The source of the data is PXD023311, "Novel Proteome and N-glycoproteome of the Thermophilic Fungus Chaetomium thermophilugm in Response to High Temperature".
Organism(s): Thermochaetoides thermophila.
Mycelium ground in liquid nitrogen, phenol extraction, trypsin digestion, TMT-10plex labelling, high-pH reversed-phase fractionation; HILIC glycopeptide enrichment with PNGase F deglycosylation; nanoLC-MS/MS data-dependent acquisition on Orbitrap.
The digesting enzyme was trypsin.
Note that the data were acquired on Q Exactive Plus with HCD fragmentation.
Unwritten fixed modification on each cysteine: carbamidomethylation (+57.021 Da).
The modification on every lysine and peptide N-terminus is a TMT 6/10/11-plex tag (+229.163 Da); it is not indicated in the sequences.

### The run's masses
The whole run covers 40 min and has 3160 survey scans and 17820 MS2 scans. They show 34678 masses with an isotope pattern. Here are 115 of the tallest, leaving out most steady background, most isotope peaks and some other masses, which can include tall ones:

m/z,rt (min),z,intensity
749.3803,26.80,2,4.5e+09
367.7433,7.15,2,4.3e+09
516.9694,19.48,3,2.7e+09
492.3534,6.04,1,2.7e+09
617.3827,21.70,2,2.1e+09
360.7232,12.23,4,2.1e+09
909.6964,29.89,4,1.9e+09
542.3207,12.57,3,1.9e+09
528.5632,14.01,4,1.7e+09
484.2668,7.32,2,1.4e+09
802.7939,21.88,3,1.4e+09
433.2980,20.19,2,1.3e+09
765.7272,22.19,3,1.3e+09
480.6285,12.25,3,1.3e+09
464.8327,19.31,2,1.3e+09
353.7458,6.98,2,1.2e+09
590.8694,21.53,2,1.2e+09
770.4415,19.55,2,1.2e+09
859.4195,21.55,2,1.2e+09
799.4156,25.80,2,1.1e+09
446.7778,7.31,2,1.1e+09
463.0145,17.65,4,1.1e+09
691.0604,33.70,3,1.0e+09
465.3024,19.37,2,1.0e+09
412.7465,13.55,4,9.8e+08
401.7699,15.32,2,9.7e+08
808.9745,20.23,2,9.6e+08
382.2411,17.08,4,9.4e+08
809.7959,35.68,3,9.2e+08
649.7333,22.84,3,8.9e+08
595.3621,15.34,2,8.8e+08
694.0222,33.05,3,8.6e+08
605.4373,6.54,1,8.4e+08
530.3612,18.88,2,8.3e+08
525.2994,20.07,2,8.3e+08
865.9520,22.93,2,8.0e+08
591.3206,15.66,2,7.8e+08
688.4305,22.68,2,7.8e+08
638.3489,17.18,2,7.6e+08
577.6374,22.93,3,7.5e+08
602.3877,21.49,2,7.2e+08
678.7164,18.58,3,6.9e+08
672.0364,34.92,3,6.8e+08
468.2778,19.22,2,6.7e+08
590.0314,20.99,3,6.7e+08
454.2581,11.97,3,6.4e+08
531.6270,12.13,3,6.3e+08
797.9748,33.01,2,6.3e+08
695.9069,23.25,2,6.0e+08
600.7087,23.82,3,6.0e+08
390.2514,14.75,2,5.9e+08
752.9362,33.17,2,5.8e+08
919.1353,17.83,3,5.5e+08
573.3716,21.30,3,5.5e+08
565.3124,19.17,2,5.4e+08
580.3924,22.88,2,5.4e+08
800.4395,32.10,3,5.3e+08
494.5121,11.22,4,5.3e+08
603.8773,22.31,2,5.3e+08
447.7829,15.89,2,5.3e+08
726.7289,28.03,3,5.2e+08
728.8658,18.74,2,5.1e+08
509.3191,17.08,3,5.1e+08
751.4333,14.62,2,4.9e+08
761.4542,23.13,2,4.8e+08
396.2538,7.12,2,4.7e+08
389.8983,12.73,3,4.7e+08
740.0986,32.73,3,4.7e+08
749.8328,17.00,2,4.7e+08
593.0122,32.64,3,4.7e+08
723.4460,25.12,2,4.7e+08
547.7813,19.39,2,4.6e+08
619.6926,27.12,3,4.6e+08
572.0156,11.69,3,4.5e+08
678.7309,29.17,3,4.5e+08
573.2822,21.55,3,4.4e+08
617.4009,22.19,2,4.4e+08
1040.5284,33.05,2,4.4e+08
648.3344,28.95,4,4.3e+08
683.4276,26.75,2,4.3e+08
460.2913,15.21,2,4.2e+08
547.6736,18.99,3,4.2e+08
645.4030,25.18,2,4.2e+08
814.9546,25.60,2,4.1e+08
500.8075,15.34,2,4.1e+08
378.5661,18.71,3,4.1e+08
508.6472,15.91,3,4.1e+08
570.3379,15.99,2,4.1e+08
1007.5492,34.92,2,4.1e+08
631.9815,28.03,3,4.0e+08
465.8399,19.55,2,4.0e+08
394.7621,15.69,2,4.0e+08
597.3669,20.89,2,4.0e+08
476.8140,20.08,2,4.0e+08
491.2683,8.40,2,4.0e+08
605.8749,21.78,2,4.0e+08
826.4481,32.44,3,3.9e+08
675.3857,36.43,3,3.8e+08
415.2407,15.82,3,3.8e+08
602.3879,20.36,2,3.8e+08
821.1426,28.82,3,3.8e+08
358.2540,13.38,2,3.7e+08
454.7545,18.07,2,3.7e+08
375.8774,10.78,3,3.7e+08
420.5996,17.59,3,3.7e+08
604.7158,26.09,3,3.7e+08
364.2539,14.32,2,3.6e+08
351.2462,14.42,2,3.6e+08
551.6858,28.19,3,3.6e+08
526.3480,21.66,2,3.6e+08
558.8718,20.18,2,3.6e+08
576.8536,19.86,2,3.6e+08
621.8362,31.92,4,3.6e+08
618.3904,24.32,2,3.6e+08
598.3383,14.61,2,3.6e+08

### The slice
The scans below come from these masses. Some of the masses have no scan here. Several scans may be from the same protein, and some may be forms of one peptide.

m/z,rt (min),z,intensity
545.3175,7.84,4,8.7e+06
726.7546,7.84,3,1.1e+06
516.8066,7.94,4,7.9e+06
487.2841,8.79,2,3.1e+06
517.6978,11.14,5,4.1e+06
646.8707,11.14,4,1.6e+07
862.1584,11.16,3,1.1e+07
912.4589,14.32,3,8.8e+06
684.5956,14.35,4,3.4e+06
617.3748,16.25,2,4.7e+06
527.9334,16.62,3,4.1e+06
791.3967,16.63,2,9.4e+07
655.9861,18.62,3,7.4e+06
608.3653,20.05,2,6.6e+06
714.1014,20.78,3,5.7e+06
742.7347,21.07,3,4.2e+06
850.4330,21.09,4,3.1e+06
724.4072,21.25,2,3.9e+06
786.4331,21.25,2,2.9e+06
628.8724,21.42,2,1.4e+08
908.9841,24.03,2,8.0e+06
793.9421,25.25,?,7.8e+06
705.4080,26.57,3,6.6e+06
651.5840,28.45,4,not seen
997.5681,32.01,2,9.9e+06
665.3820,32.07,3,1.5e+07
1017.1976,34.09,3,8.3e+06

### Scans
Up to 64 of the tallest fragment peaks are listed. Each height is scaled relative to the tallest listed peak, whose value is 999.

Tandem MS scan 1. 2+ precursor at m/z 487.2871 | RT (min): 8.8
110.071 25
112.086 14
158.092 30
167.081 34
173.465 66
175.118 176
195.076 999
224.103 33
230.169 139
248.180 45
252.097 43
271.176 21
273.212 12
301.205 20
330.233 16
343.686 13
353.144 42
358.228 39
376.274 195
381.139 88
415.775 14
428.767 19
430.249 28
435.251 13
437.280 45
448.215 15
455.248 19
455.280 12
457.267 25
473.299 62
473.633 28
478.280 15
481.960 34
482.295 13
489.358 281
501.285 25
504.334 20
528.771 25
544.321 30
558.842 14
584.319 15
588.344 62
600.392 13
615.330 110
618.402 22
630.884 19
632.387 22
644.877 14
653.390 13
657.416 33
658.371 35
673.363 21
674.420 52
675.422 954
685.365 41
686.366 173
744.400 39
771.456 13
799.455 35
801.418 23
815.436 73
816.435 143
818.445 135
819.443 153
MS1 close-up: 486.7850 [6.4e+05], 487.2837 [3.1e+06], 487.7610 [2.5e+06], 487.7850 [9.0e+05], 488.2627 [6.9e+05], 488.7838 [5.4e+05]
Peptide call: AEANAIR
Confidence in the match: fairly confident, 85%
Next best: n/a
From: RNA polymerase II transcription factor B 73 kDa subunit-like protein (CTHT_0001260, G0RZ08, Chaetomium thermophilum)
Fragment matches:
- 112.086: imm R-NH3
- 158.092: y1-NH3
- 175.118: y1
- 230.169: intact tag
- 271.176: y2-NH3
- 273.212: a1
- 301.205: b1
- 430.249: b2
- 473.299: a3
- 478.280: parent-H2O 2+
- 501.285: b3
- 544.321: y5
- 615.330: b4
- 658.371: a5
- 673.363: y6
- 686.366: b5
- 771.456: a6
- 799.455: b6

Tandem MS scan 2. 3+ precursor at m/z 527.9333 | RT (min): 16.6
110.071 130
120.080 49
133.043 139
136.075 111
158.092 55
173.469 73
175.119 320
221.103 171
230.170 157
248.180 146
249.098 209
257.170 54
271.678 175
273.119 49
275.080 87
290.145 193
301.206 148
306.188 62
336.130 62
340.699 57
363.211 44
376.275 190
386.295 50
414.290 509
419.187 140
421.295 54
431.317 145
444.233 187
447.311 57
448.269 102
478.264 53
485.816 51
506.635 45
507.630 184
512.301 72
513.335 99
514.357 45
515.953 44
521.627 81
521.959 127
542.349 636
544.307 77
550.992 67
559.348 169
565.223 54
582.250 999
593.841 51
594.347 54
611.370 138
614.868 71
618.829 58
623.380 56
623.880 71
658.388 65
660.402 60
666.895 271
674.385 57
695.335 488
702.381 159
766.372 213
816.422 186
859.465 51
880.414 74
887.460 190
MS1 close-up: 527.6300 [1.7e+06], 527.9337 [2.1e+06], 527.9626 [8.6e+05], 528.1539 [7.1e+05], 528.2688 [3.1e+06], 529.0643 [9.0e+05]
Peptide call: AIQCNAIYEDR
Confidence in the match: confident, 99%
Next best: n/a
From: Argininosuccinate synthase (CTHT_0016030, G0S254, Chaetomium thermophilum)
Fragment matches:
- 133.043: imm C(cam)
- 136.075: imm Y
- 158.092: y1-NH3
- 175.119: y1
- 230.170: intact tag
- 273.119: y2-NH3
- 275.080: internal-CN
- 290.145: y2
- 301.206: b1
- 386.295: a2
- 414.290: b2
- 419.187: y3
- 514.357: a3
- 542.349: b3
- 565.223: y4-NH3
- 582.250: y4
- 674.385: a4
- 695.335: y5
- 702.381: b4
- 766.372: y6
- 816.422: b5
- 859.465: a6
- 880.414: y7
- 887.460: b6

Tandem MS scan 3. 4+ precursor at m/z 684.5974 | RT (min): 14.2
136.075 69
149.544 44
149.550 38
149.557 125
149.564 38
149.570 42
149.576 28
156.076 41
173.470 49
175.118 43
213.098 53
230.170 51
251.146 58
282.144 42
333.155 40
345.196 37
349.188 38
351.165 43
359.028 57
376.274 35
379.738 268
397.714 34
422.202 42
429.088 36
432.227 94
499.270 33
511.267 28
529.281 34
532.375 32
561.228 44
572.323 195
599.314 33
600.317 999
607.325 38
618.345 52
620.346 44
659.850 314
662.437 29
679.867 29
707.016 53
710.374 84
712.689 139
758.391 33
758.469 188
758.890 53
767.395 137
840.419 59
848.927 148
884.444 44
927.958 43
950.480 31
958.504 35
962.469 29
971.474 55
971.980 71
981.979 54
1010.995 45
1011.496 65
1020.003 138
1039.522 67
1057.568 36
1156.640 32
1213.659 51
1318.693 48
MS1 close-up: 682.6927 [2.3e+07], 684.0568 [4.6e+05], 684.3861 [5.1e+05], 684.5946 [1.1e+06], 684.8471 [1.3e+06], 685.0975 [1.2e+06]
Peptide call: DSPAPPSSAYNTPYQGDPEKR
Confidence in the match: confident, 99%
Next best: n/a
From: Putative transcription elongation factor (CTHT_0060860, G0SF55, Chaetomium thermophilum)
Fragment matches:
- 136.075: imm Y
- 175.118: y1
- 230.170: intact tag
- 282.144: internal-PPS
- 345.196: b1
- 379.738: y4 2+
- 432.227: b2
- 511.267: b3-H2O
- 529.281: b3
- 532.375: y2
- 561.228: internal-PYQGD
- 572.323: a4
- 600.317: b4
- 659.850: y9 2+
- 710.374: y10 2+
- 712.689: y17 3+
- 758.391: y11-H2O 2+
- 758.469: y4
- 758.890: y11-H2O 2+ isotope
- 767.395: y11 2+
- 840.419: y12-NH3 2+
- 848.927: y12 2+
- 884.444: y13 2+
- 927.958: y14 2+
- 950.480: b8-H2O
- 962.469: y15-H2O 2+
- 971.474: y15 2+
- 971.980: y15 2+ isotope
- 1010.995: y16-H2O 2+
- 1011.496: y16-NH3 2+
- 1020.003: y16 2+
- 1039.522: b9
- 1318.693: y9

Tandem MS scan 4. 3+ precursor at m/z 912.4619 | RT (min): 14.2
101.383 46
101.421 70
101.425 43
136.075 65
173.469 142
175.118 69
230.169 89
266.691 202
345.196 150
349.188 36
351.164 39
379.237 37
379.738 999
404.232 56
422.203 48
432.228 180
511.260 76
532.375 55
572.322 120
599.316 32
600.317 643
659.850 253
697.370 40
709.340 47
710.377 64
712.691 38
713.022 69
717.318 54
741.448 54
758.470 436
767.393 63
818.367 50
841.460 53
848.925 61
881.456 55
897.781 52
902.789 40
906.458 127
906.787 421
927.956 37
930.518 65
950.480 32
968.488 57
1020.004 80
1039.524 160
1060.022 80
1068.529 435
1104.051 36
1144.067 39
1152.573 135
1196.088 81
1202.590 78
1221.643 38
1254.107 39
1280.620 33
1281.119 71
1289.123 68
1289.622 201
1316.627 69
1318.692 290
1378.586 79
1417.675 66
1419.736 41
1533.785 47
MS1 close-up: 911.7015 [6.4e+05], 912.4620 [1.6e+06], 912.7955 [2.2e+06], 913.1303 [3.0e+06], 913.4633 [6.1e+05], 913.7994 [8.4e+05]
The same neutral mass as scan 3, in a different charge state and at about the same time. Shared peaks include that scan's y4 2+, y9, y9 2+, y10 2+, y11 2+, y12 2+, y14 2+ and y16 2+.
Peptide call: DSPAPPSSAYNTPYQGDPEKR
Confidence in the match: confident, 99%
Next best: n/a
From: Putative transcription elongation factor (CTHT_0060860, G0SF55, Chaetomium thermophilum)
Fragment matches:
- 136.075: imm Y
- 175.118: y1
- 230.169: intact tag
- 266.691: y2 2+
- 345.196: b1
- 379.738: y4 2+
- 404.232: a2
- 432.228: b2
- 532.375: y2
- 572.322: a4
- 600.317: b4
- 659.850: y9 2+
- 697.370: b5
- 710.377: y10 2+
- 741.448: y4-NH3
- 758.470: y4
- 767.393: y11 2+
- 848.925: y12 2+
- 881.456: b7
- 906.458: parent-H2O 3+
- 906.787: parent-NH3 3+
- 927.956: y14 2+
- 930.518: y6
- 950.480: b8-H2O
- 968.488: b8
- 1020.004: y16 2+
- 1039.524: b9
- 1060.022: y17-NH3 2+
- 1068.529: y17 2+
- 1104.051: y18 2+
- 1144.067: y19-NH3 2+
- 1152.573: y19 2+
- 1196.088: y20 2+
- 1202.590: b10
- 1221.643: y8
- 1281.119: b20 2+
- 1316.627: b11
- 1318.692: y9
- 1417.675: b12
- 1419.736: y10
- 1533.785: y11

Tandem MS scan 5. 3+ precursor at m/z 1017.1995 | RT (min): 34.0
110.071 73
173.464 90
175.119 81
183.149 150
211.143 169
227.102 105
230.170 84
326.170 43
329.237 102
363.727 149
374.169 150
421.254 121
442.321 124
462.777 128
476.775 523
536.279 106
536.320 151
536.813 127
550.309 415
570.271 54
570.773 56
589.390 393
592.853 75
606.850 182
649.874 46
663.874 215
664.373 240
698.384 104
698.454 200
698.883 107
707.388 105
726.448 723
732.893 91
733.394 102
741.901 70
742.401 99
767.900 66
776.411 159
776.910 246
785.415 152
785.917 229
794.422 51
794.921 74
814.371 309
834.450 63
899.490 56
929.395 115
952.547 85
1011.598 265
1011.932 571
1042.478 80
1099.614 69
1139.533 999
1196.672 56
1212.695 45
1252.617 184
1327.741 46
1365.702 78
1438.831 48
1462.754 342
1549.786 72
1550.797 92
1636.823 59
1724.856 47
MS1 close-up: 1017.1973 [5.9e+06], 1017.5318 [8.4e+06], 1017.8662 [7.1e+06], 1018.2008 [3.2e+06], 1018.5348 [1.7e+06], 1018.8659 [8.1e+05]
Peptide call: VIFHPEFLNSSSPILPLDYDDFVR
Confidence in the match: confident, 99%
Next best: n/a
From: Glycogen [starch] synthase (CTHT_0028430, G0S7Q3, Chaetomium thermophilum)
Fragment matches:
- 110.071: imm H
- 175.119: y1
- 183.149: internal-PI-CO
- 211.143: internal-PI
- 227.102: internal-PE
- 230.170: intact tag
- 326.170: internal-PLD
- 329.237: b1
- 363.727: b4 2+
- 374.169: internal-PEF
- 421.254: y3
- 442.321: b2
- 476.775: b6 2+
- 536.279: y4
- 550.309: b7 2+
- 570.271: y9 2+
- 570.773: y9 2+ isotope
- 589.390: b3
- 606.850: b8 2+
- 663.874: b9 2+
- 664.373: b9 2+ isotope
- 698.384: b10-H2O 2+
- 698.454: a4
- 698.883: b10-H2O 2+ isotope
- 707.388: b10 2+
- 726.448: b4
- 741.901: b11-H2O 2+
- 742.401: b11-H2O 2+ isotope
- 785.415: b12-H2O 2+
- 785.917: b12-H2O 2+ isotope
- 794.422: b12 2+
- 794.921: b12 2+ isotope
- 814.371: y6
- 899.490: b14 2+
- 929.395: y7
- 952.547: b6
- 1042.478: y8
- 1099.614: b7
- 1139.533: y9
- 1212.695: b8
- 1252.617: y10
- 1365.702: y11
- 1462.754: y12
- 1549.786: y13
- 1550.797: y13 isotope
- 1636.823: y14

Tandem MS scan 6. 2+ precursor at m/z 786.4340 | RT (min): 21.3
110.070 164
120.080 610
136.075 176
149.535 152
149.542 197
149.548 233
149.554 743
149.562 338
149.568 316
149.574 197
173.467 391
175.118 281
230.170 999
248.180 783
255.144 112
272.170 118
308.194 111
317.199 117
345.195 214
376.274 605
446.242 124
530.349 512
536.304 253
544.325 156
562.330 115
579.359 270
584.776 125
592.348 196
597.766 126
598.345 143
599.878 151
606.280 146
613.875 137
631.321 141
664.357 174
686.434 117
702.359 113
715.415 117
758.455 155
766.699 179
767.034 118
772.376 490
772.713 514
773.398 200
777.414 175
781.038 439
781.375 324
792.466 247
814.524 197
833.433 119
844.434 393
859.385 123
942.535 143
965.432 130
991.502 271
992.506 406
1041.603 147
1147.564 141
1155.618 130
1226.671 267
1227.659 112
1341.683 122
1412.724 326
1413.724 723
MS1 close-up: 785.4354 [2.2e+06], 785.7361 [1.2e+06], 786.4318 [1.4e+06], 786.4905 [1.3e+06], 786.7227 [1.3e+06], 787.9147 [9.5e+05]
Peptide call: DATNAAAFPPIPR via the M+2 peak
Confidence in the match: confident, 98%
Next best: n/a
From: Uncharacterized protein (CTHT_0070440, G0SHL3, Chaetomium thermophilum)
Fragment matches:
- 120.080: imm F
- 175.118: y1
- 230.170: intact tag
- 255.144: y2-NH3
- 272.170: y2
- 317.199: a1
- 345.195: b1
- 562.330: y5-NH3
- 579.359: y5
- 631.321: b4
- 702.359: b5
- 773.398: b6
- 844.434: b7
- 991.502: b8
- 992.506: b8 isotope

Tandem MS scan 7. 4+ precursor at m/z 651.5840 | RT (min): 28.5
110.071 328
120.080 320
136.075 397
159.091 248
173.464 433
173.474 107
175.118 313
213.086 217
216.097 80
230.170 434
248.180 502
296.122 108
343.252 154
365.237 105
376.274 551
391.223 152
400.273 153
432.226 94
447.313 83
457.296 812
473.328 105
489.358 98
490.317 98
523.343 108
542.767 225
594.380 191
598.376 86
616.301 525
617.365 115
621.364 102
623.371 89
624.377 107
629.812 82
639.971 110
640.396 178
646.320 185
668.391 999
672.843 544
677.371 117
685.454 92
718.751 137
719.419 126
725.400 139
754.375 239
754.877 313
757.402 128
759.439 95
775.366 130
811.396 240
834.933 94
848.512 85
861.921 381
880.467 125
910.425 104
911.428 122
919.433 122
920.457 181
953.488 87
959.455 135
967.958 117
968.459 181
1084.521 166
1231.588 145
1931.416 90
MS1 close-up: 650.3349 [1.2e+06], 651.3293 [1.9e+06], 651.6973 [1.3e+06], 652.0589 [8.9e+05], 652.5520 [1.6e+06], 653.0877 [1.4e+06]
Peptide call: not identified

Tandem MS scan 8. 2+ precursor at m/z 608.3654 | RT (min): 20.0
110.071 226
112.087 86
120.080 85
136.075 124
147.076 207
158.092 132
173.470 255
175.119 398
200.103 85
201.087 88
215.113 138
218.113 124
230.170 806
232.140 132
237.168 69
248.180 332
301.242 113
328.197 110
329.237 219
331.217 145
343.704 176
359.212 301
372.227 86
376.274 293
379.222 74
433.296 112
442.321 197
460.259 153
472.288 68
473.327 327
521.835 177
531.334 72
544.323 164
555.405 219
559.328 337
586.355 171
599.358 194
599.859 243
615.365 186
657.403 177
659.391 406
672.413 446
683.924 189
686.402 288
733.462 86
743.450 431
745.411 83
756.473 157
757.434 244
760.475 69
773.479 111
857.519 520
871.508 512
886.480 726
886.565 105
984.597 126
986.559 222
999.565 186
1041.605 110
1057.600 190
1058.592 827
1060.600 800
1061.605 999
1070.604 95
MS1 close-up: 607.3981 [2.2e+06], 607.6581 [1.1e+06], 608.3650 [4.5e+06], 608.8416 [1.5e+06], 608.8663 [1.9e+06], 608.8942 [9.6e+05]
Peptide call: ETVIAQLGR
Confidence in the match: confident, 99%
Next best: n/a
From: Golgi SNAP receptor complex member 1 (CTHT_0009630, G0S0D5, Chaetomium thermophilum)
Fragment matches:
- 112.087: imm R-NH3
- 158.092: y1-NH3
- 175.119: y1
- 215.113: y2-NH3
- 230.170: intact tag
- 232.140: y2
- 328.197: y3-NH3
- 331.217: a1
- 359.212: b1
- 460.259: b2
- 531.334: a3
- 544.323: y5
- 559.328: b3
- 599.358: parent-H2O 2+
- 599.859: parent-H2O 2+ isotope
- 657.403: y6
- 672.413: b4
- 743.450: b5
- 756.473: y7
- 857.519: y8
- 871.508: b6
- 984.597: b7
- 1041.605: b8

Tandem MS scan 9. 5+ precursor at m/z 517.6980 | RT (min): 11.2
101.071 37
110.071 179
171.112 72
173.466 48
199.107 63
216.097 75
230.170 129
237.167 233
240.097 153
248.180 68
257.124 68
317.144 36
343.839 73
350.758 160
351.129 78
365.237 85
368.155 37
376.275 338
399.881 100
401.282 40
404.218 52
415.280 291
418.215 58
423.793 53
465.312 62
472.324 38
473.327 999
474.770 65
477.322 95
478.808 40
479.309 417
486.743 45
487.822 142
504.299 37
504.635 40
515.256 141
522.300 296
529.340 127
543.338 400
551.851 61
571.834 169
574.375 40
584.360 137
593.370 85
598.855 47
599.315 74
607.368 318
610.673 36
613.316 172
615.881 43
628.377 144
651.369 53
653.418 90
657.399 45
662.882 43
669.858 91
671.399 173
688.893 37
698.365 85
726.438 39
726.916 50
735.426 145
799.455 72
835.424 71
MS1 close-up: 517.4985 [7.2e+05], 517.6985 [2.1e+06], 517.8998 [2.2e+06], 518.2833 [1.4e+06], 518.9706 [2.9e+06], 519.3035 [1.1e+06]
Peptide call: KLEQQQQQQTNTPTPK
Confidence in the match: confident, 99%
Next best: n/a
From: Putative transcription elongation factor (CTHT_0060860, G0SF55, Chaetomium thermophilum)
Fragment matches:
- 101.071: imm Q
- 171.112: internal-TP-CO
- 199.107: internal-TP
- 216.097: internal-TN
- 230.170: intact tag
- 237.167: y2 2+
- 257.124: internal-QQ
- 317.144: internal-TNT
- 350.758: b2 2+
- 376.275: y1
- 415.280: b3 2+
- 473.327: y2
- 479.309: b4 2+
- 543.338: b5 2+
- 574.375: y3
- 598.855: b6-NH3 2+
- 607.368: b6 2+
- 653.418: y4-H2O
- 662.882: b7-NH3 2+
- 671.399: b7 2+
- 726.916: b8-NH3 2+
- 735.426: b8 2+
- 799.455: b9 2+

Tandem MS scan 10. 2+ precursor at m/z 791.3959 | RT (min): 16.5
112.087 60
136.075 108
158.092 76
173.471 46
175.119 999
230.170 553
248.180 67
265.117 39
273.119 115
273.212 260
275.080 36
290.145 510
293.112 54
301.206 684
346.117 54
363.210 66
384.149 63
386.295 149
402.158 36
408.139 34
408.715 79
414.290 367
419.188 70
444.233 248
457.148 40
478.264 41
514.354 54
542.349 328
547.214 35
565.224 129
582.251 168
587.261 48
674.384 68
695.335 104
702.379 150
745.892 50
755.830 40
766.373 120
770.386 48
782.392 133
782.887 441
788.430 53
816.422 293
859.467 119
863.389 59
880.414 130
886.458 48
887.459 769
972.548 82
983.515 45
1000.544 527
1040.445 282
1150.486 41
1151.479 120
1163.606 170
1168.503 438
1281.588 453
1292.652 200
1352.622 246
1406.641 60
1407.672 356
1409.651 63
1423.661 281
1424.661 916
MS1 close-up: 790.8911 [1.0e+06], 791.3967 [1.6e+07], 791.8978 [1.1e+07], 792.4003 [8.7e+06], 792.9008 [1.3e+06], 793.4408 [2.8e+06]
Same neutral mass as scan 2, at another charge and at about the same time. Shared peaks include scan 2's b6, y1, y2, y3, y4, y5, y6 and y7.
Peptide call: AIQCNAIYEDR
Confidence in the match: confident, 99%
Next best: n/a
From: Argininosuccinate synthase (CTHT_0016030, G0S254, Chaetomium thermophilum)
Fragment matches:
- 112.087: imm R-NH3
- 136.075: imm Y
- 158.092: y1-NH3
- 175.119: y1
- 230.170: intact tag
- 265.117: internal-YE-CO
- 273.119: y2-NH3
- 273.212: a1
- 275.080: internal-CN
- 290.145: y2
- 293.112: internal-YE
- 301.206: b1
- 346.117: internal-CNA
- 386.295: a2
- 402.158: y3-NH3
- 408.139: internal-YED
- 414.290: b2
- 419.188: y3
- 514.354: a3
- 542.349: b3
- 565.224: y4-NH3
- 582.251: y4
- 674.384: a4
- 695.335: y5
- 702.379: b4
- 766.373: y6
- 782.392: parent-H2O 2+
- 782.887: parent-NH3 2+
- 788.430: a5
- 816.422: b5
- 859.467: a6
- 863.389: y7-NH3
- 880.414: y7
- 887.459: b6
- 972.548: a7
- 983.515: b7-NH3
- 1000.544: b7
- 1040.445: y8
- 1150.486: y9-H2O
- 1151.479: y9-NH3
- 1163.606: b8
- 1168.503: y9
- 1281.588: y10
- 1292.652: b9
- 1407.672: b10

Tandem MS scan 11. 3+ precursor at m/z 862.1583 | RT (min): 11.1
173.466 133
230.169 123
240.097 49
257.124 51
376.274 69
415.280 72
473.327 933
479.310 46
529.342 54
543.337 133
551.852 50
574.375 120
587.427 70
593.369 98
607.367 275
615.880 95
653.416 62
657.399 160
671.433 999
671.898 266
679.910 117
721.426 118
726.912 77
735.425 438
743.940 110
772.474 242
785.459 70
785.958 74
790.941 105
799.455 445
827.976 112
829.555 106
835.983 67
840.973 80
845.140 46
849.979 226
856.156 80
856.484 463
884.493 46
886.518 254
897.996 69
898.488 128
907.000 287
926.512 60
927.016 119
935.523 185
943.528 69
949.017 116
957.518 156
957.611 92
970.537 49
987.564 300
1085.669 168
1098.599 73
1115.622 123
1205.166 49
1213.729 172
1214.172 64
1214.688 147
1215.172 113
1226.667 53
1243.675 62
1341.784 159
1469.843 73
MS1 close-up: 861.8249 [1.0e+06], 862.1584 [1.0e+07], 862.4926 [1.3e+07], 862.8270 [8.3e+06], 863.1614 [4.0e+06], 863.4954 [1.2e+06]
The same neutral mass as scan 9, in a different charge state and at about the same time. Recurring here: scan 9's b4 2+, b5 2+, b6 2+, b8 2+, b9 2+, y1, y2 and y3.
Peptide call: KLEQQQQQQTNTPTPK
Confidence in the match: confident, 99%
Next best: n/a
From: Putative transcription elongation factor (CTHT_0060860, G0SF55, Chaetomium thermophilum)
Fragment matches:
- 230.169: intact tag
- 257.124: internal-QQ
- 376.274: y1
- 415.280: b3 2+
- 473.327: y2
- 479.310: b4 2+
- 543.337: b5 2+
- 574.375: y3
- 587.427: b1
- 607.367: b6 2+
- 653.416: y4-H2O
- 671.433: y4
- 726.912: b8-NH3 2+
- 735.425: b8 2+
- 772.474: y5
- 790.941: b9-NH3 2+
- 799.455: b9 2+
- 829.555: b3
- 840.973: b10-H2O 2+
- 849.979: b10 2+
- 856.156: parent-H2O 3+
- 856.484: parent-NH3 3+
- 886.518: y6
- 897.996: b11-H2O 2+
- 898.488: b11-NH3 2+
- 907.000: b11 2+
- 949.017: b12-NH3 2+
- 957.518: b12 2+
- 957.611: b4
- 970.537: y7-NH3
- 987.564: y7
- 1085.669: b5
- 1098.599: y8-NH3
- 1115.622: y8
- 1213.729: b6
- 1243.675: y9
- 1341.784: b7
- 1469.843: b8

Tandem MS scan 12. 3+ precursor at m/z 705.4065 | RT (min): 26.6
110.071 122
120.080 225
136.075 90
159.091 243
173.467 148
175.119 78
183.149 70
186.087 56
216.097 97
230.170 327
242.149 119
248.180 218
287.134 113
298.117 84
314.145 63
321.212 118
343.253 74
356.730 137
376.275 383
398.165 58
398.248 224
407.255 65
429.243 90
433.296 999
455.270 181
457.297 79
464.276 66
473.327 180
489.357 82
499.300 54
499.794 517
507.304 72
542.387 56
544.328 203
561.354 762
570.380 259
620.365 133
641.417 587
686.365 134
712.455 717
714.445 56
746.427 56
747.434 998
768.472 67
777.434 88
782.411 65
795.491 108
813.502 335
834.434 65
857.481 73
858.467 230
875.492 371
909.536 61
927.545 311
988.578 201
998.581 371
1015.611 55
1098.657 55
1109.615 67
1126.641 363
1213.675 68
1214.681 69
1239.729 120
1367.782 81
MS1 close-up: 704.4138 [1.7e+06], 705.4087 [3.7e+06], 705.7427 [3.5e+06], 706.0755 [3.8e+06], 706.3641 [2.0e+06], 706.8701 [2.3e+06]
Peptide call: INLAATNAQLQWQGK
Confidence in the match: confident, 99%
Next best: n/a
From: Signal recognition particle subunit SRP72 (CTHT_0028810, G0S7U1, Chaetomium thermophilum)
Fragment matches:
- 159.091: imm W
- 186.087: internal-NA
- 216.097: internal-TN
- 230.170: intact tag
- 242.149: internal-QL
- 287.134: internal-ATN
- 314.145: internal-NAQ
- 343.253: b1
- 376.275: y1
- 433.296: y2
- 457.297: b2
- 542.387: a3
- 544.328: y3-NH3
- 561.354: y3
- 570.380: b3
- 641.417: b4
- 712.455: b5
- 747.434: y4
- 795.491: b6-H2O
- 813.502: b6
- 858.467: y5-NH3
- 875.492: y5
- 909.536: b7-H2O
- 927.545: b7
- 988.578: y6
- 998.581: b8
- 1109.615: b9-NH3
- 1126.641: b9
- 1239.729: b10
- 1367.782: b11

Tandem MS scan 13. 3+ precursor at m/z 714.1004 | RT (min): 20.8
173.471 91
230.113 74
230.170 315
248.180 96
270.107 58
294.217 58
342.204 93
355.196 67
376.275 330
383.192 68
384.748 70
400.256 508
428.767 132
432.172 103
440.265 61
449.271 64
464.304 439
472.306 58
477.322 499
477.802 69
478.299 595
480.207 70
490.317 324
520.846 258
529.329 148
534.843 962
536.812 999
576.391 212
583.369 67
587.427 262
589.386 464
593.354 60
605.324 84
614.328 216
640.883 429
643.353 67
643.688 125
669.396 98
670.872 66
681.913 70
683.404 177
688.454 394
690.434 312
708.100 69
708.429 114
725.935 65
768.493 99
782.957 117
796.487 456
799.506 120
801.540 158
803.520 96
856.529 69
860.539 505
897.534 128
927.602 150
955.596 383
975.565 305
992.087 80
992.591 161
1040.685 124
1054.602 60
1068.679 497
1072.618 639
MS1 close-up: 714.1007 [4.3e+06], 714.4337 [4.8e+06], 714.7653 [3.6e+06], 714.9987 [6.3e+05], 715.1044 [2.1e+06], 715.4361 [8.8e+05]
Peptide call: KPDGVLPN(deam)GLNVTK
Confidence in the match: confident, 99%
Next best: n/a
From: Glycogen [starch] synthase (CTHT_0028430, G0S7Q3, Chaetomium thermophilum)
Fragment matches:
- 230.170: intact tag
- 270.107: internal-PDG
- 294.217: b1 2+
- 376.275: y1
- 383.192: internal-LPN(deam)G
- 400.256: b3 2+
- 428.767: b4 2+
- 477.322: y2
- 478.299: b5 2+
- 534.843: b6 2+
- 536.812: y8 2+
- 576.391: y3
- 583.369: b7 2+
- 587.427: b1
- 593.354: y9 2+
- 640.883: b8 2+
- 669.396: b9 2+
- 690.434: y4
- 708.100: parent-H2O 3+
- 708.429: parent-NH3 3+
- 725.935: b10 2+
- 782.957: b11 2+
- 799.506: b3
- 803.520: y5
- 856.529: b4
- 860.539: y6
- 927.602: a5
- 955.596: b5
- 975.565: y7
- 1040.685: a6
- 1054.602: y8-H2O
- 1068.679: b6
- 1072.618: y8

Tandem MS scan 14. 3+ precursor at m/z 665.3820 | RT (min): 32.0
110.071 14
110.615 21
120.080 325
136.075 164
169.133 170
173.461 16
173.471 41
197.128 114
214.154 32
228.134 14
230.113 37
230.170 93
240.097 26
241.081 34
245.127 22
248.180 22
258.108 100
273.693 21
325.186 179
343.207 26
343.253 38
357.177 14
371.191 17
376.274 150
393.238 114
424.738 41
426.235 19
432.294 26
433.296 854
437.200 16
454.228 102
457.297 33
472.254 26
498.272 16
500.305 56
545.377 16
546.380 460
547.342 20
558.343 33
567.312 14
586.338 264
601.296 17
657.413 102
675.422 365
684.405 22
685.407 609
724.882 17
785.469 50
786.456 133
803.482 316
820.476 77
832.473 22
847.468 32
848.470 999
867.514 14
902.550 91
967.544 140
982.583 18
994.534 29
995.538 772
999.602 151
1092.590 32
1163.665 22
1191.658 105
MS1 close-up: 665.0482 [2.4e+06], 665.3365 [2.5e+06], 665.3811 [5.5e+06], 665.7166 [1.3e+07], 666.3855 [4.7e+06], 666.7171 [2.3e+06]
Peptide call: LNEVYFPVQELGK
Confidence in the match: confident, 99%
Next best: n/a
From: Uncharacterized protein (CTHT_0070440, G0SHL3, Chaetomium thermophilum)
Fragment matches:
- 120.080: imm F
- 136.075: imm Y
- 169.133: internal-PV-CO
- 197.128: internal-PV
- 228.134: internal-VQ
- 230.113: internal-QE-CO
- 230.170: intact tag
- 240.097: internal-QE-H2O
- 245.127: internal-FP
- 258.108: internal-QE
- 273.693: y3 2+
- 325.186: internal-PVQ
- 343.253: b1
- 357.177: internal-VQE
- 371.191: internal-QEL
- 376.274: y1
- 393.238: y5-H2O 2+
- 433.296: y2
- 454.228: internal-PVQE
- 457.297: b2
- 472.254: internal-FPVQ
- 500.305: y7 2+
- 546.380: y3
- 558.343: a3
- 567.312: internal-PVQEL
- 586.338: b3
- 657.413: y4-H2O
- 675.422: y4
- 685.407: b4
- 785.469: y5-H2O
- 786.456: y5-NH3
- 803.482: y5
- 820.476: a5
- 848.470: b5
- 902.550: y6
- 967.544: a6
- 982.583: y7-NH3
- 995.538: b6
- 999.602: y7
- 1092.590: b7
- 1163.665: a8
- 1191.658: b8

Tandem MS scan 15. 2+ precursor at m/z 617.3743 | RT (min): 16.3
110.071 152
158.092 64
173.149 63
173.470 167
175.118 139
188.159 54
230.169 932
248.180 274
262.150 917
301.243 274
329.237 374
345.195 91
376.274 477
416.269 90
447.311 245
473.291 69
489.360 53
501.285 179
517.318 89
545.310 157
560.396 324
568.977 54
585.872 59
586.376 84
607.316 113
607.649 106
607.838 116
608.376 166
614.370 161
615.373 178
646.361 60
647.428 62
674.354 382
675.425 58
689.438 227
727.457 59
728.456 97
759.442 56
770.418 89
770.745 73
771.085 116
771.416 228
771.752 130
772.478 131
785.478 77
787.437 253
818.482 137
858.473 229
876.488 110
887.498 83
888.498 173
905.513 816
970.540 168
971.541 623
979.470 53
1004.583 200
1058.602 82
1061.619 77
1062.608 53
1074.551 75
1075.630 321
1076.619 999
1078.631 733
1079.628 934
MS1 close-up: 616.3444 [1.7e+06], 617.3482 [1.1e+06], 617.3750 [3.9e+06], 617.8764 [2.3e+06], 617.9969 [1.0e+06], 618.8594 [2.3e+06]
Peptide call: VSEELAK
Confidence in the match: confident, 99%
Next best: n/a
From: Uncharacterized protein (CTHT_0058820, G0SCY5, Chaetomium thermophilum)
Fragment matches:
- 230.169: intact tag
- 301.243: a1
- 329.237: b1
- 376.274: y1
- 416.269: b2
- 447.311: y2
- 517.318: a3
- 545.310: b3
- 560.396: y3
- 646.361: a4
- 674.354: b4
- 689.438: y4
- 759.442: a5
- 787.437: b5
- 818.482: y5
- 858.473: b6
- 887.498: y6-H2O
- 905.513: y6

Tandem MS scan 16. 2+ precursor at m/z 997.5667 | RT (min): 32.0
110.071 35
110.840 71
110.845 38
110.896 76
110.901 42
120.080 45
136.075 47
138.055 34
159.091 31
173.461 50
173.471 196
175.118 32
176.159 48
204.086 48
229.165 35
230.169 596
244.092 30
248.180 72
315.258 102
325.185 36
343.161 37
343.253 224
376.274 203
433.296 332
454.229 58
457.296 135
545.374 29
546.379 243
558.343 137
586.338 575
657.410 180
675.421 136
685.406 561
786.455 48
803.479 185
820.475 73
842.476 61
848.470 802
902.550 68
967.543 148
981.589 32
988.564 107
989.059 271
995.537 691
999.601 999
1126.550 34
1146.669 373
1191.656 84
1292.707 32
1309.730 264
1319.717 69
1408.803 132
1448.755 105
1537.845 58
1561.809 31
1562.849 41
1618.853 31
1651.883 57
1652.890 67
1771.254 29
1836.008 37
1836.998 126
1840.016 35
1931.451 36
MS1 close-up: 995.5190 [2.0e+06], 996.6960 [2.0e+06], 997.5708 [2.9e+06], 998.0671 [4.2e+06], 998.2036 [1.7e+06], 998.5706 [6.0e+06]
The same neutral mass as scan 14, in a different charge state and at about the same time. Shared peaks include scan 14's b8, y1, y2, y3, y4, y5, y6 and y7.
Peptide call: LNEVYFPVQELGK
Confidence in the match: confident, 99%
Next best: n/a
From: Uncharacterized protein (CTHT_0070440, G0SHL3, Chaetomium thermophilum)
Fragment matches:
- 120.080: imm F
- 136.075: imm Y
- 230.169: intact tag
- 244.092: internal-NE
- 315.258: a1
- 325.185: internal-PVQ
- 343.161: internal-NEV
- 343.253: b1
- 376.274: y1
- 433.296: y2
- 454.229: internal-PVQE
- 457.296: b2
- 546.379: y3
- 558.343: a3
- 586.338: b3
- 657.410: y4-H2O
- 675.421: y4
- 685.406: b4
- 786.455: y5-NH3
- 803.479: y5
- 820.475: a5
- 848.470: b5
- 902.550: y6
- 967.543: a6
- 981.589: y7-H2O
- 988.564: parent-H2O 2+
- 989.059: parent-NH3 2+
- 995.537: b6
- 999.601: y7
- 1146.669: y8
- 1191.656: b8
- 1292.707: y9-NH3
- 1309.730: y9
- 1319.717: b9
- 1408.803: y10
- 1448.755: b10
- 1537.845: y11
- 1618.853: b12
- 1651.883: y12
- 1652.890: y12 isotope

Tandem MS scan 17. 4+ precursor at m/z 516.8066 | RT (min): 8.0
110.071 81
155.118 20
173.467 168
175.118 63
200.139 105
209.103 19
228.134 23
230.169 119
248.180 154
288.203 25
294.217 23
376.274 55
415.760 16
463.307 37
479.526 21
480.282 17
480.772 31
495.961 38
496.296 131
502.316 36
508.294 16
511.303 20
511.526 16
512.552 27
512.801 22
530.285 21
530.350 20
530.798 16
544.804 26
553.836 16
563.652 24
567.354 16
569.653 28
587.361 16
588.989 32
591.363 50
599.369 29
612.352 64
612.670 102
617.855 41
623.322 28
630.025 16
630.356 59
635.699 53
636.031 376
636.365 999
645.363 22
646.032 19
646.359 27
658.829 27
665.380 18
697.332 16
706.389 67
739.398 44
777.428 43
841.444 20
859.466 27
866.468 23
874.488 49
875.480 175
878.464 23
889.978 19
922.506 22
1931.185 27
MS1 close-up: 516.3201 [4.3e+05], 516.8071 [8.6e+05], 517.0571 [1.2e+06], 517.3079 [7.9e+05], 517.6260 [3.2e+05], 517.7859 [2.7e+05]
Peptide call: KGGEEENKEK
Confidence in the match: tentative, 60%
Next best: n/a
From: Uncharacterized protein (CTHT_0070440, G0SHL3, Chaetomium thermophilum), if the peptide is right
Fragment matches:
- 230.169: intact tag
- 294.217: b1 2+
- 376.274: y1
- 415.760: b4 2+
- 480.282: b5 2+
- 512.552: parent-NH3 4+
- 512.801: parent-NH3 4+ isotope
- 544.804: b6 2+
- 563.652: b9 3+
- 617.855: y6 2+
- 739.398: y9 2+

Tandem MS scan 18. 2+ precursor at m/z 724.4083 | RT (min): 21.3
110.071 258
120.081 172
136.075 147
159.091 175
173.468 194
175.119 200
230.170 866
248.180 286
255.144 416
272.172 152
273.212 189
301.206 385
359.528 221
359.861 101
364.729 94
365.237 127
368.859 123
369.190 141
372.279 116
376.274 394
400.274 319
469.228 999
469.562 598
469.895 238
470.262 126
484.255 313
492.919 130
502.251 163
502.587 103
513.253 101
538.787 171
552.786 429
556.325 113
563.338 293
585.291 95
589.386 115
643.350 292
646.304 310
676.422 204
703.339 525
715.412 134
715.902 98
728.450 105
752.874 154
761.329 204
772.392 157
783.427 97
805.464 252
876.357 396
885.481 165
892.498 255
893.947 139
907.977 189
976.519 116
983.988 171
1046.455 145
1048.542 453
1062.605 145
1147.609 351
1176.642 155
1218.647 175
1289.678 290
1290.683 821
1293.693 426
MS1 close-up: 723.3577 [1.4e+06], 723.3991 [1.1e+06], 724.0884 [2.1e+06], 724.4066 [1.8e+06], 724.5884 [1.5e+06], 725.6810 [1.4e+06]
Peptide call: AVYIESIGNPR
Confidence in the match: confident, 99%
Next best: n/a
From: O-acetylhomoserine aminocarboxypropyltransferase (CTHT_0008580, G0S034, Chaetomium thermophilum)
Fragment matches:
- 136.075: imm Y
- 175.119: y1
- 230.170: intact tag
- 255.144: y2-NH3
- 272.172: y2
- 273.212: a1
- 301.206: b1
- 369.190: y3-NH3
- 372.279: a2
- 400.274: b2
- 556.325: y5
- 563.338: b3
- 643.350: y6
- 676.422: b4
- 715.902: parent-NH3 2+
- 772.392: y7
- 805.464: b5
- 885.481: y8
- 892.498: b6
- 1048.542: y9
- 1062.605: b8
- 1147.609: y10
- 1176.642: b9

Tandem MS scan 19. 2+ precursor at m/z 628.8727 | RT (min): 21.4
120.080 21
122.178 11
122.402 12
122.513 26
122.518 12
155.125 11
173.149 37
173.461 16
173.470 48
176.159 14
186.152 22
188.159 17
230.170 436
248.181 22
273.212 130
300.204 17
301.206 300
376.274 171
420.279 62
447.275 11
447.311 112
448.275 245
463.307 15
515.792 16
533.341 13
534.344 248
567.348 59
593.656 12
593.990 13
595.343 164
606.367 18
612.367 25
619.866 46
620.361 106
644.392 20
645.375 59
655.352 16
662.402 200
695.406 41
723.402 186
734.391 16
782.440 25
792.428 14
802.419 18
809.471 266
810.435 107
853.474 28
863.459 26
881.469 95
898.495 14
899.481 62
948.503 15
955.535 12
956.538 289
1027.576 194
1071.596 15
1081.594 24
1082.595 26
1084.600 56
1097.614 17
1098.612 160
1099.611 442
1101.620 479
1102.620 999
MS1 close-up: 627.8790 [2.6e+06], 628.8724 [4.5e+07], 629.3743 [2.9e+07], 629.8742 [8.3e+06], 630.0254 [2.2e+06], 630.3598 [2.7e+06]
Peptide call: AFFQSAK
Confidence in the match: confident, 99%
Next best: n/a
From: CoA-binding domain-containing protein (CTHT_0036710, G0S7L1, Chaetomium thermophilum)
Fragment matches:
- 120.080: imm F
- 230.170: intact tag
- 273.212: a1
- 301.206: b1
- 376.274: y1
- 420.279: a2
- 447.311: y2
- 448.275: b2
- 534.344: y3
- 567.348: a3
- 595.343: b3
- 619.866: parent-H2O 2+
- 620.361: parent-NH3 2+
- 644.392: y4-H2O
- 645.375: y4-NH3
- 662.402: y4
- 695.406: a4
- 723.402: b4
- 782.440: a5
- 792.428: b5-H2O
- 809.471: y5
- 810.435: b5
- 853.474: a6
- 863.459: b6-H2O
- 881.469: b6
- 956.538: y6

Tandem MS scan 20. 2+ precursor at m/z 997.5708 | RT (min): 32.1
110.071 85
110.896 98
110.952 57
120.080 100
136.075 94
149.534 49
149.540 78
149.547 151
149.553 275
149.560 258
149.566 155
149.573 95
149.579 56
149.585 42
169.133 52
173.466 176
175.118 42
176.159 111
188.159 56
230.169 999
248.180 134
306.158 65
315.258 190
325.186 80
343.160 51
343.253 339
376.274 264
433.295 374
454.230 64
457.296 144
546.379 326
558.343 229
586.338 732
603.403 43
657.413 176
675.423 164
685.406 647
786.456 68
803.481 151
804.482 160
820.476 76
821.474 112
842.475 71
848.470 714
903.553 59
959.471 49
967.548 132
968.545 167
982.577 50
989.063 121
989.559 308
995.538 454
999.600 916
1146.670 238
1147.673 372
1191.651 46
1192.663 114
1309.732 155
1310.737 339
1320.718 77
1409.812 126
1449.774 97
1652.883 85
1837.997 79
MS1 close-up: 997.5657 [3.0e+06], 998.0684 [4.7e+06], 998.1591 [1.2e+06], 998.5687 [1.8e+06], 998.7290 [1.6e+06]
The same neutral mass as scan 14, at another charge and at about the same time. Shared peaks include that scan's b6, b8, y1, y2, y3, y4, y5 and y7.
Peptide call: LNEVYFPVQELGK
Confidence in the match: confident, 99%
Next best: n/a
From: Uncharacterized protein (CTHT_0070440, G0SHL3, Chaetomium thermophilum)
Fragment matches:
- 120.080: imm F
- 136.075: imm Y
- 230.169: intact tag
- 315.258: a1
- 325.186: internal-PVQ
- 343.160: internal-NEV
- 343.253: b1
- 376.274: y1
- 433.295: y2
- 454.230: internal-PVQE
- 457.296: b2
- 546.379: y3
- 558.343: a3
- 586.338: b3
- 657.413: y4-H2O
- 675.423: y4
- 685.406: b4
- 786.456: y5-NH3
- 803.481: y5
- 820.476: a5
- 848.470: b5
- 967.548: a6
- 982.577: y7-NH3
- 989.063: parent-NH3 2+
- 995.538: b6
- 999.600: y7
- 1146.670: y8
- 1191.651: b8
- 1309.732: y9

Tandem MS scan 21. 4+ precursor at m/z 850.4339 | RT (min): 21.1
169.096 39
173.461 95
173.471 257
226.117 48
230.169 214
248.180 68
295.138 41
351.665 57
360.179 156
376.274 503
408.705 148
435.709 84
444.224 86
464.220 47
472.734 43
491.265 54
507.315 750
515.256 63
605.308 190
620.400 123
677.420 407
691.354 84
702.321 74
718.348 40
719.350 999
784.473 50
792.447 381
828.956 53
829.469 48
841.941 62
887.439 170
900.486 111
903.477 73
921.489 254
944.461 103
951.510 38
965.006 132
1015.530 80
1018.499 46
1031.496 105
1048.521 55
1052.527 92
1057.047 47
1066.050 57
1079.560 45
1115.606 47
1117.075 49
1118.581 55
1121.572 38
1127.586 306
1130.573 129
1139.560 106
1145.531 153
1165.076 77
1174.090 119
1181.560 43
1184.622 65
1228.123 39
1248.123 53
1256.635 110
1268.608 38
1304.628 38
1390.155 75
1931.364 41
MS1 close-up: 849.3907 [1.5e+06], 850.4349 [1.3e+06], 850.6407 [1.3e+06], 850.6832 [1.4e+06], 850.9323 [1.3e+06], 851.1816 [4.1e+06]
Peptide call: SSSNNPAGSNPTKVETTESMEDGLMK
Confidence in the match: fairly confident, 90%
Next best: n/a
From: Uncharacterized protein (CTHT_0070440, G0SHL3, Chaetomium thermophilum)
Fragment matches:
- 169.096: internal-PA
- 226.117: internal-PAG
- 230.169: intact tag
- 376.274: y1
- 491.265: b3
- 507.315: y2
- 605.308: b4
- 620.400: y3
- 677.420: y4
- 691.354: a5
- 702.321: b5-NH3
- 719.350: b5
- 784.473: internal-PTKVE
- 792.447: y5
- 841.941: b13-H2O 2+
- 887.439: b7
- 900.486: b14 2+
- 903.477: y6-H2O
- 921.489: y6
- 944.461: b8
- 965.006: b15 2+
- 1015.530: b16 2+
- 1031.496: b9
- 1052.527: y7
- 1057.047: b17-H2O 2+
- 1066.050: b17 2+
- 1118.581: y16-H2O 2+
- 1127.586: y16 2+
- 1130.573: b18 2+
- 1139.560: y8
- 1145.531: b10
- 1165.076: b19-H2O 2+
- 1174.090: b19 2+
- 1228.123: y18 2+
- 1248.123: y19-NH3 2+
- 1256.635: y19 2+
- 1268.608: y9
- 1390.155: b23 2+

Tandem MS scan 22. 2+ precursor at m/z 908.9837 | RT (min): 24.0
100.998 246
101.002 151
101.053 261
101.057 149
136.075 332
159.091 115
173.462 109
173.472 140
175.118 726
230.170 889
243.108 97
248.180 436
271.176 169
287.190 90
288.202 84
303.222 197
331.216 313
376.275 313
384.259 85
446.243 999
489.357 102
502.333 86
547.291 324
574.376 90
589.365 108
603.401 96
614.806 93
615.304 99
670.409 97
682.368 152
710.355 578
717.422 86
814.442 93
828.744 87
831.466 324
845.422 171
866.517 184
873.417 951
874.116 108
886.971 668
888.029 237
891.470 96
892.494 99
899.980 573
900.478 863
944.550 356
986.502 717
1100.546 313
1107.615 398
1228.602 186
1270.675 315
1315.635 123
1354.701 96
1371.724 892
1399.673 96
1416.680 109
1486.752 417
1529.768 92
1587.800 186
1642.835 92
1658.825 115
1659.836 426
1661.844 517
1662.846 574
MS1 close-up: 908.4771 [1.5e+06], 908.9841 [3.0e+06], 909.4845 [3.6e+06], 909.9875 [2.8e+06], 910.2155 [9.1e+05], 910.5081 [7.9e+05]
Peptide call: TDTYYINQSTLLR
Confidence in the match: confident, 99%
Next best: n/a
From: Argininosuccinate synthase (CTHT_0016030, G0S254, Chaetomium thermophilum)
Fragment matches:
- 136.075: imm Y
- 175.118: y1
- 230.170: intact tag
- 243.108: internal-NQ
- 271.176: y2-NH3
- 288.202: y2
- 303.222: a1
- 331.216: b1
- 384.259: y3-NH3
- 446.243: b2
- 502.333: y4
- 547.291: b3
- 589.365: y5
- 710.355: b4
- 717.422: y6
- 814.442: y7-NH3
- 831.466: y7
- 845.422: a5
- 873.417: b5
- 899.980: parent-H2O 2+
- 900.478: parent-NH3 2+
- 944.550: y8
- 986.502: b6
- 1100.546: b7
- 1107.615: y9
- 1228.602: b8
- 1270.675: y10
- 1315.635: b9
- 1354.701: y11-NH3
- 1371.724: y11
- 1416.680: b10
- 1486.752: y12
- 1529.768: b11
- 1642.835: b12

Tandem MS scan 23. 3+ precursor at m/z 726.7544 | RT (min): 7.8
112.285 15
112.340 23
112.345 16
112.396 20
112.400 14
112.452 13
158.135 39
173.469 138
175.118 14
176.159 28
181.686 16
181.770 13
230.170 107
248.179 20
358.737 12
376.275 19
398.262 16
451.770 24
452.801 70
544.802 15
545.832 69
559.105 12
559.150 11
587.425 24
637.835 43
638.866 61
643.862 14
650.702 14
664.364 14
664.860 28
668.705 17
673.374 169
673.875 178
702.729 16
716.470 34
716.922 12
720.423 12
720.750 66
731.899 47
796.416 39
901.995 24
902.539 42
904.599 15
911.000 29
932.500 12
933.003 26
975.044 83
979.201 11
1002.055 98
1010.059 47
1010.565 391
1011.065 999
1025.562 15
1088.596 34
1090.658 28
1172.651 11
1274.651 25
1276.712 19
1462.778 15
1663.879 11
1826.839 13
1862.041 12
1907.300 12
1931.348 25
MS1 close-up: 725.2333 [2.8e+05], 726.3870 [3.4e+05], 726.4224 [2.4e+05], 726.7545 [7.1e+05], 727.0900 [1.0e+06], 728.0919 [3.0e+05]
Peptide call: KEGEGEGEGNKK
Confidence in the match: confident, 99%
Next best: n/a
From: Uncharacterized protein (CTHT_0070440, G0SHL3, Chaetomium thermophilum)
Fragment matches:
- 230.170: intact tag
- 358.737: b2 2+
- 376.275: y1
- 451.770: b4 2+
- 452.801: y4 2+
- 544.802: b6 2+
- 545.832: y6 2+
- 587.425: b1
- 637.835: b8 2+
- 638.866: y8 2+
- 716.470: b2
- 720.750: parent-H2O 3+
- 731.899: y10 2+
- 796.416: y11 2+
- 901.995: b11 2+
- 902.539: b4
- 904.599: y4
- 1088.596: b6
- 1090.658: y6
- 1274.651: b8
- 1276.712: y8
- 1462.778: y10

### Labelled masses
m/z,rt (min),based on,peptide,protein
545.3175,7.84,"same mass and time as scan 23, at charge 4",KEGEGEGEGNKK,Uncharacterized protein (G0SHL3)
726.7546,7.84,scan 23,KEGEGEGEGNKK,Uncharacterized protein (G0SHL3)
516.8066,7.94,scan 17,KGGEEENKEK (uncertain),"Uncharacterized protein (G0SHL3), if the peptide is right"
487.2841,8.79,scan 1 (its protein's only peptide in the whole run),AEANAIR,RNA polymerase II transcription factor B 73 kDa subunit-like protein (G0RZ08) (rests on one peptide)
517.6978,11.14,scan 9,KLEQQQQQQTNTPTPK,Putative transcription elongation factor (G0SF55)
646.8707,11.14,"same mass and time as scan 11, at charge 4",KLEQQQQQQTNTPTPK,Putative transcription elongation factor (G0SF55)
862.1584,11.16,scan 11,KLEQQQQQQTNTPTPK,Putative transcription elongation factor (G0SF55)
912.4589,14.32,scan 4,DSPAPPSSAYNTPYQGDPEKR,Putative transcription elongation factor (G0SF55)
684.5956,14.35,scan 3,DSPAPPSSAYNTPYQGDPEKR,Putative transcription elongation factor (G0SF55)
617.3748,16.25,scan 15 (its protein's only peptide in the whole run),VSEELAK,Uncharacterized protein (G0SCY5) (rests on one peptide)
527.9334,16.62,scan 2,AIQCNAIYEDR,Argininosuccinate synthase (G0S254)
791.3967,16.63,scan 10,AIQCNAIYEDR,Argininosuccinate synthase (G0S254)
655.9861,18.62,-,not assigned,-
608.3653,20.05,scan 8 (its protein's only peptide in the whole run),ETVIAQLGR,Golgi SNAP receptor complex member 1 (G0S0D5) (rests on one peptide)
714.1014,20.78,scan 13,KPDGVLPN(deam)GLNVTK,Glycogen [starch] synthase (G0S7Q3)
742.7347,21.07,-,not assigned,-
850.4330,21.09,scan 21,SSSNNPAGSNPTKVETTESMEDGLMK,Uncharacterized protein (G0SHL3)
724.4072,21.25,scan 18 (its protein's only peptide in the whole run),AVYIESIGNPR,O-acetylhomoserine aminocarboxypropyltransferase (G0S034) (rests on one peptide)
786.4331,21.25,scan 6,DATNAAAFPPIPR via the M+2 peak,Uncharacterized protein (G0SHL3)
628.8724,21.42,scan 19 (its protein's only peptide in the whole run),AFFQSAK,CoA-binding domain-containing protein (G0S7L1) (rests on one peptide)
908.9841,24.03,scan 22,TDTYYINQSTLLR,Argininosuccinate synthase (G0S254)
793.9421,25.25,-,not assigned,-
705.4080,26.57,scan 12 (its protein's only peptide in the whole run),INLAATNAQLQWQGK,Signal recognition particle subunit SRP72 (G0S7U1) (rests on one peptide)
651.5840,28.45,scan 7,not assigned,-
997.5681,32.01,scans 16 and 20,LNEVYFPVQELGK,Uncharacterized protein (G0SHL3)
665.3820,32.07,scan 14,LNEVYFPVQELGK,Uncharacterized protein (G0SHL3)
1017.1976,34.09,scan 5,VIFHPEFLNSSSPILPLDYDDFVR,Glycogen [starch] synthase (G0S7Q3)

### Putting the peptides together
- Scans 2, 10 and 22: 2 peptides of Argininosuccinate synthase (CTHT_0016030, G0S254, Chaetomium thermophilum). These scans cover residues 101-111 and 636-648 of its 981 residues.
- Scans 3, 4, 9 and 11: 2 peptides of Putative transcription elongation factor (CTHT_0060860, G0SF55, Chaetomium thermophilum). These scans cover residues 92-128 of its 303 residues.
- Scans 5 and 13: 2 peptides of Glycogen [starch] synthase (CTHT_0028430, G0S7Q3, Chaetomium thermophilum). These scans cover residues 263-276 and 469-492 of its 705 residues.
- Scans 6, 14, 16, 20, 21 and 23: 4 peptides of Uncharacterized protein (CTHT_0070440, G0SHL3, Chaetomium thermophilum). These scans cover residues 235-247, 382-420 and 477-488 of its 497 residues. Scan 17 may belong here too.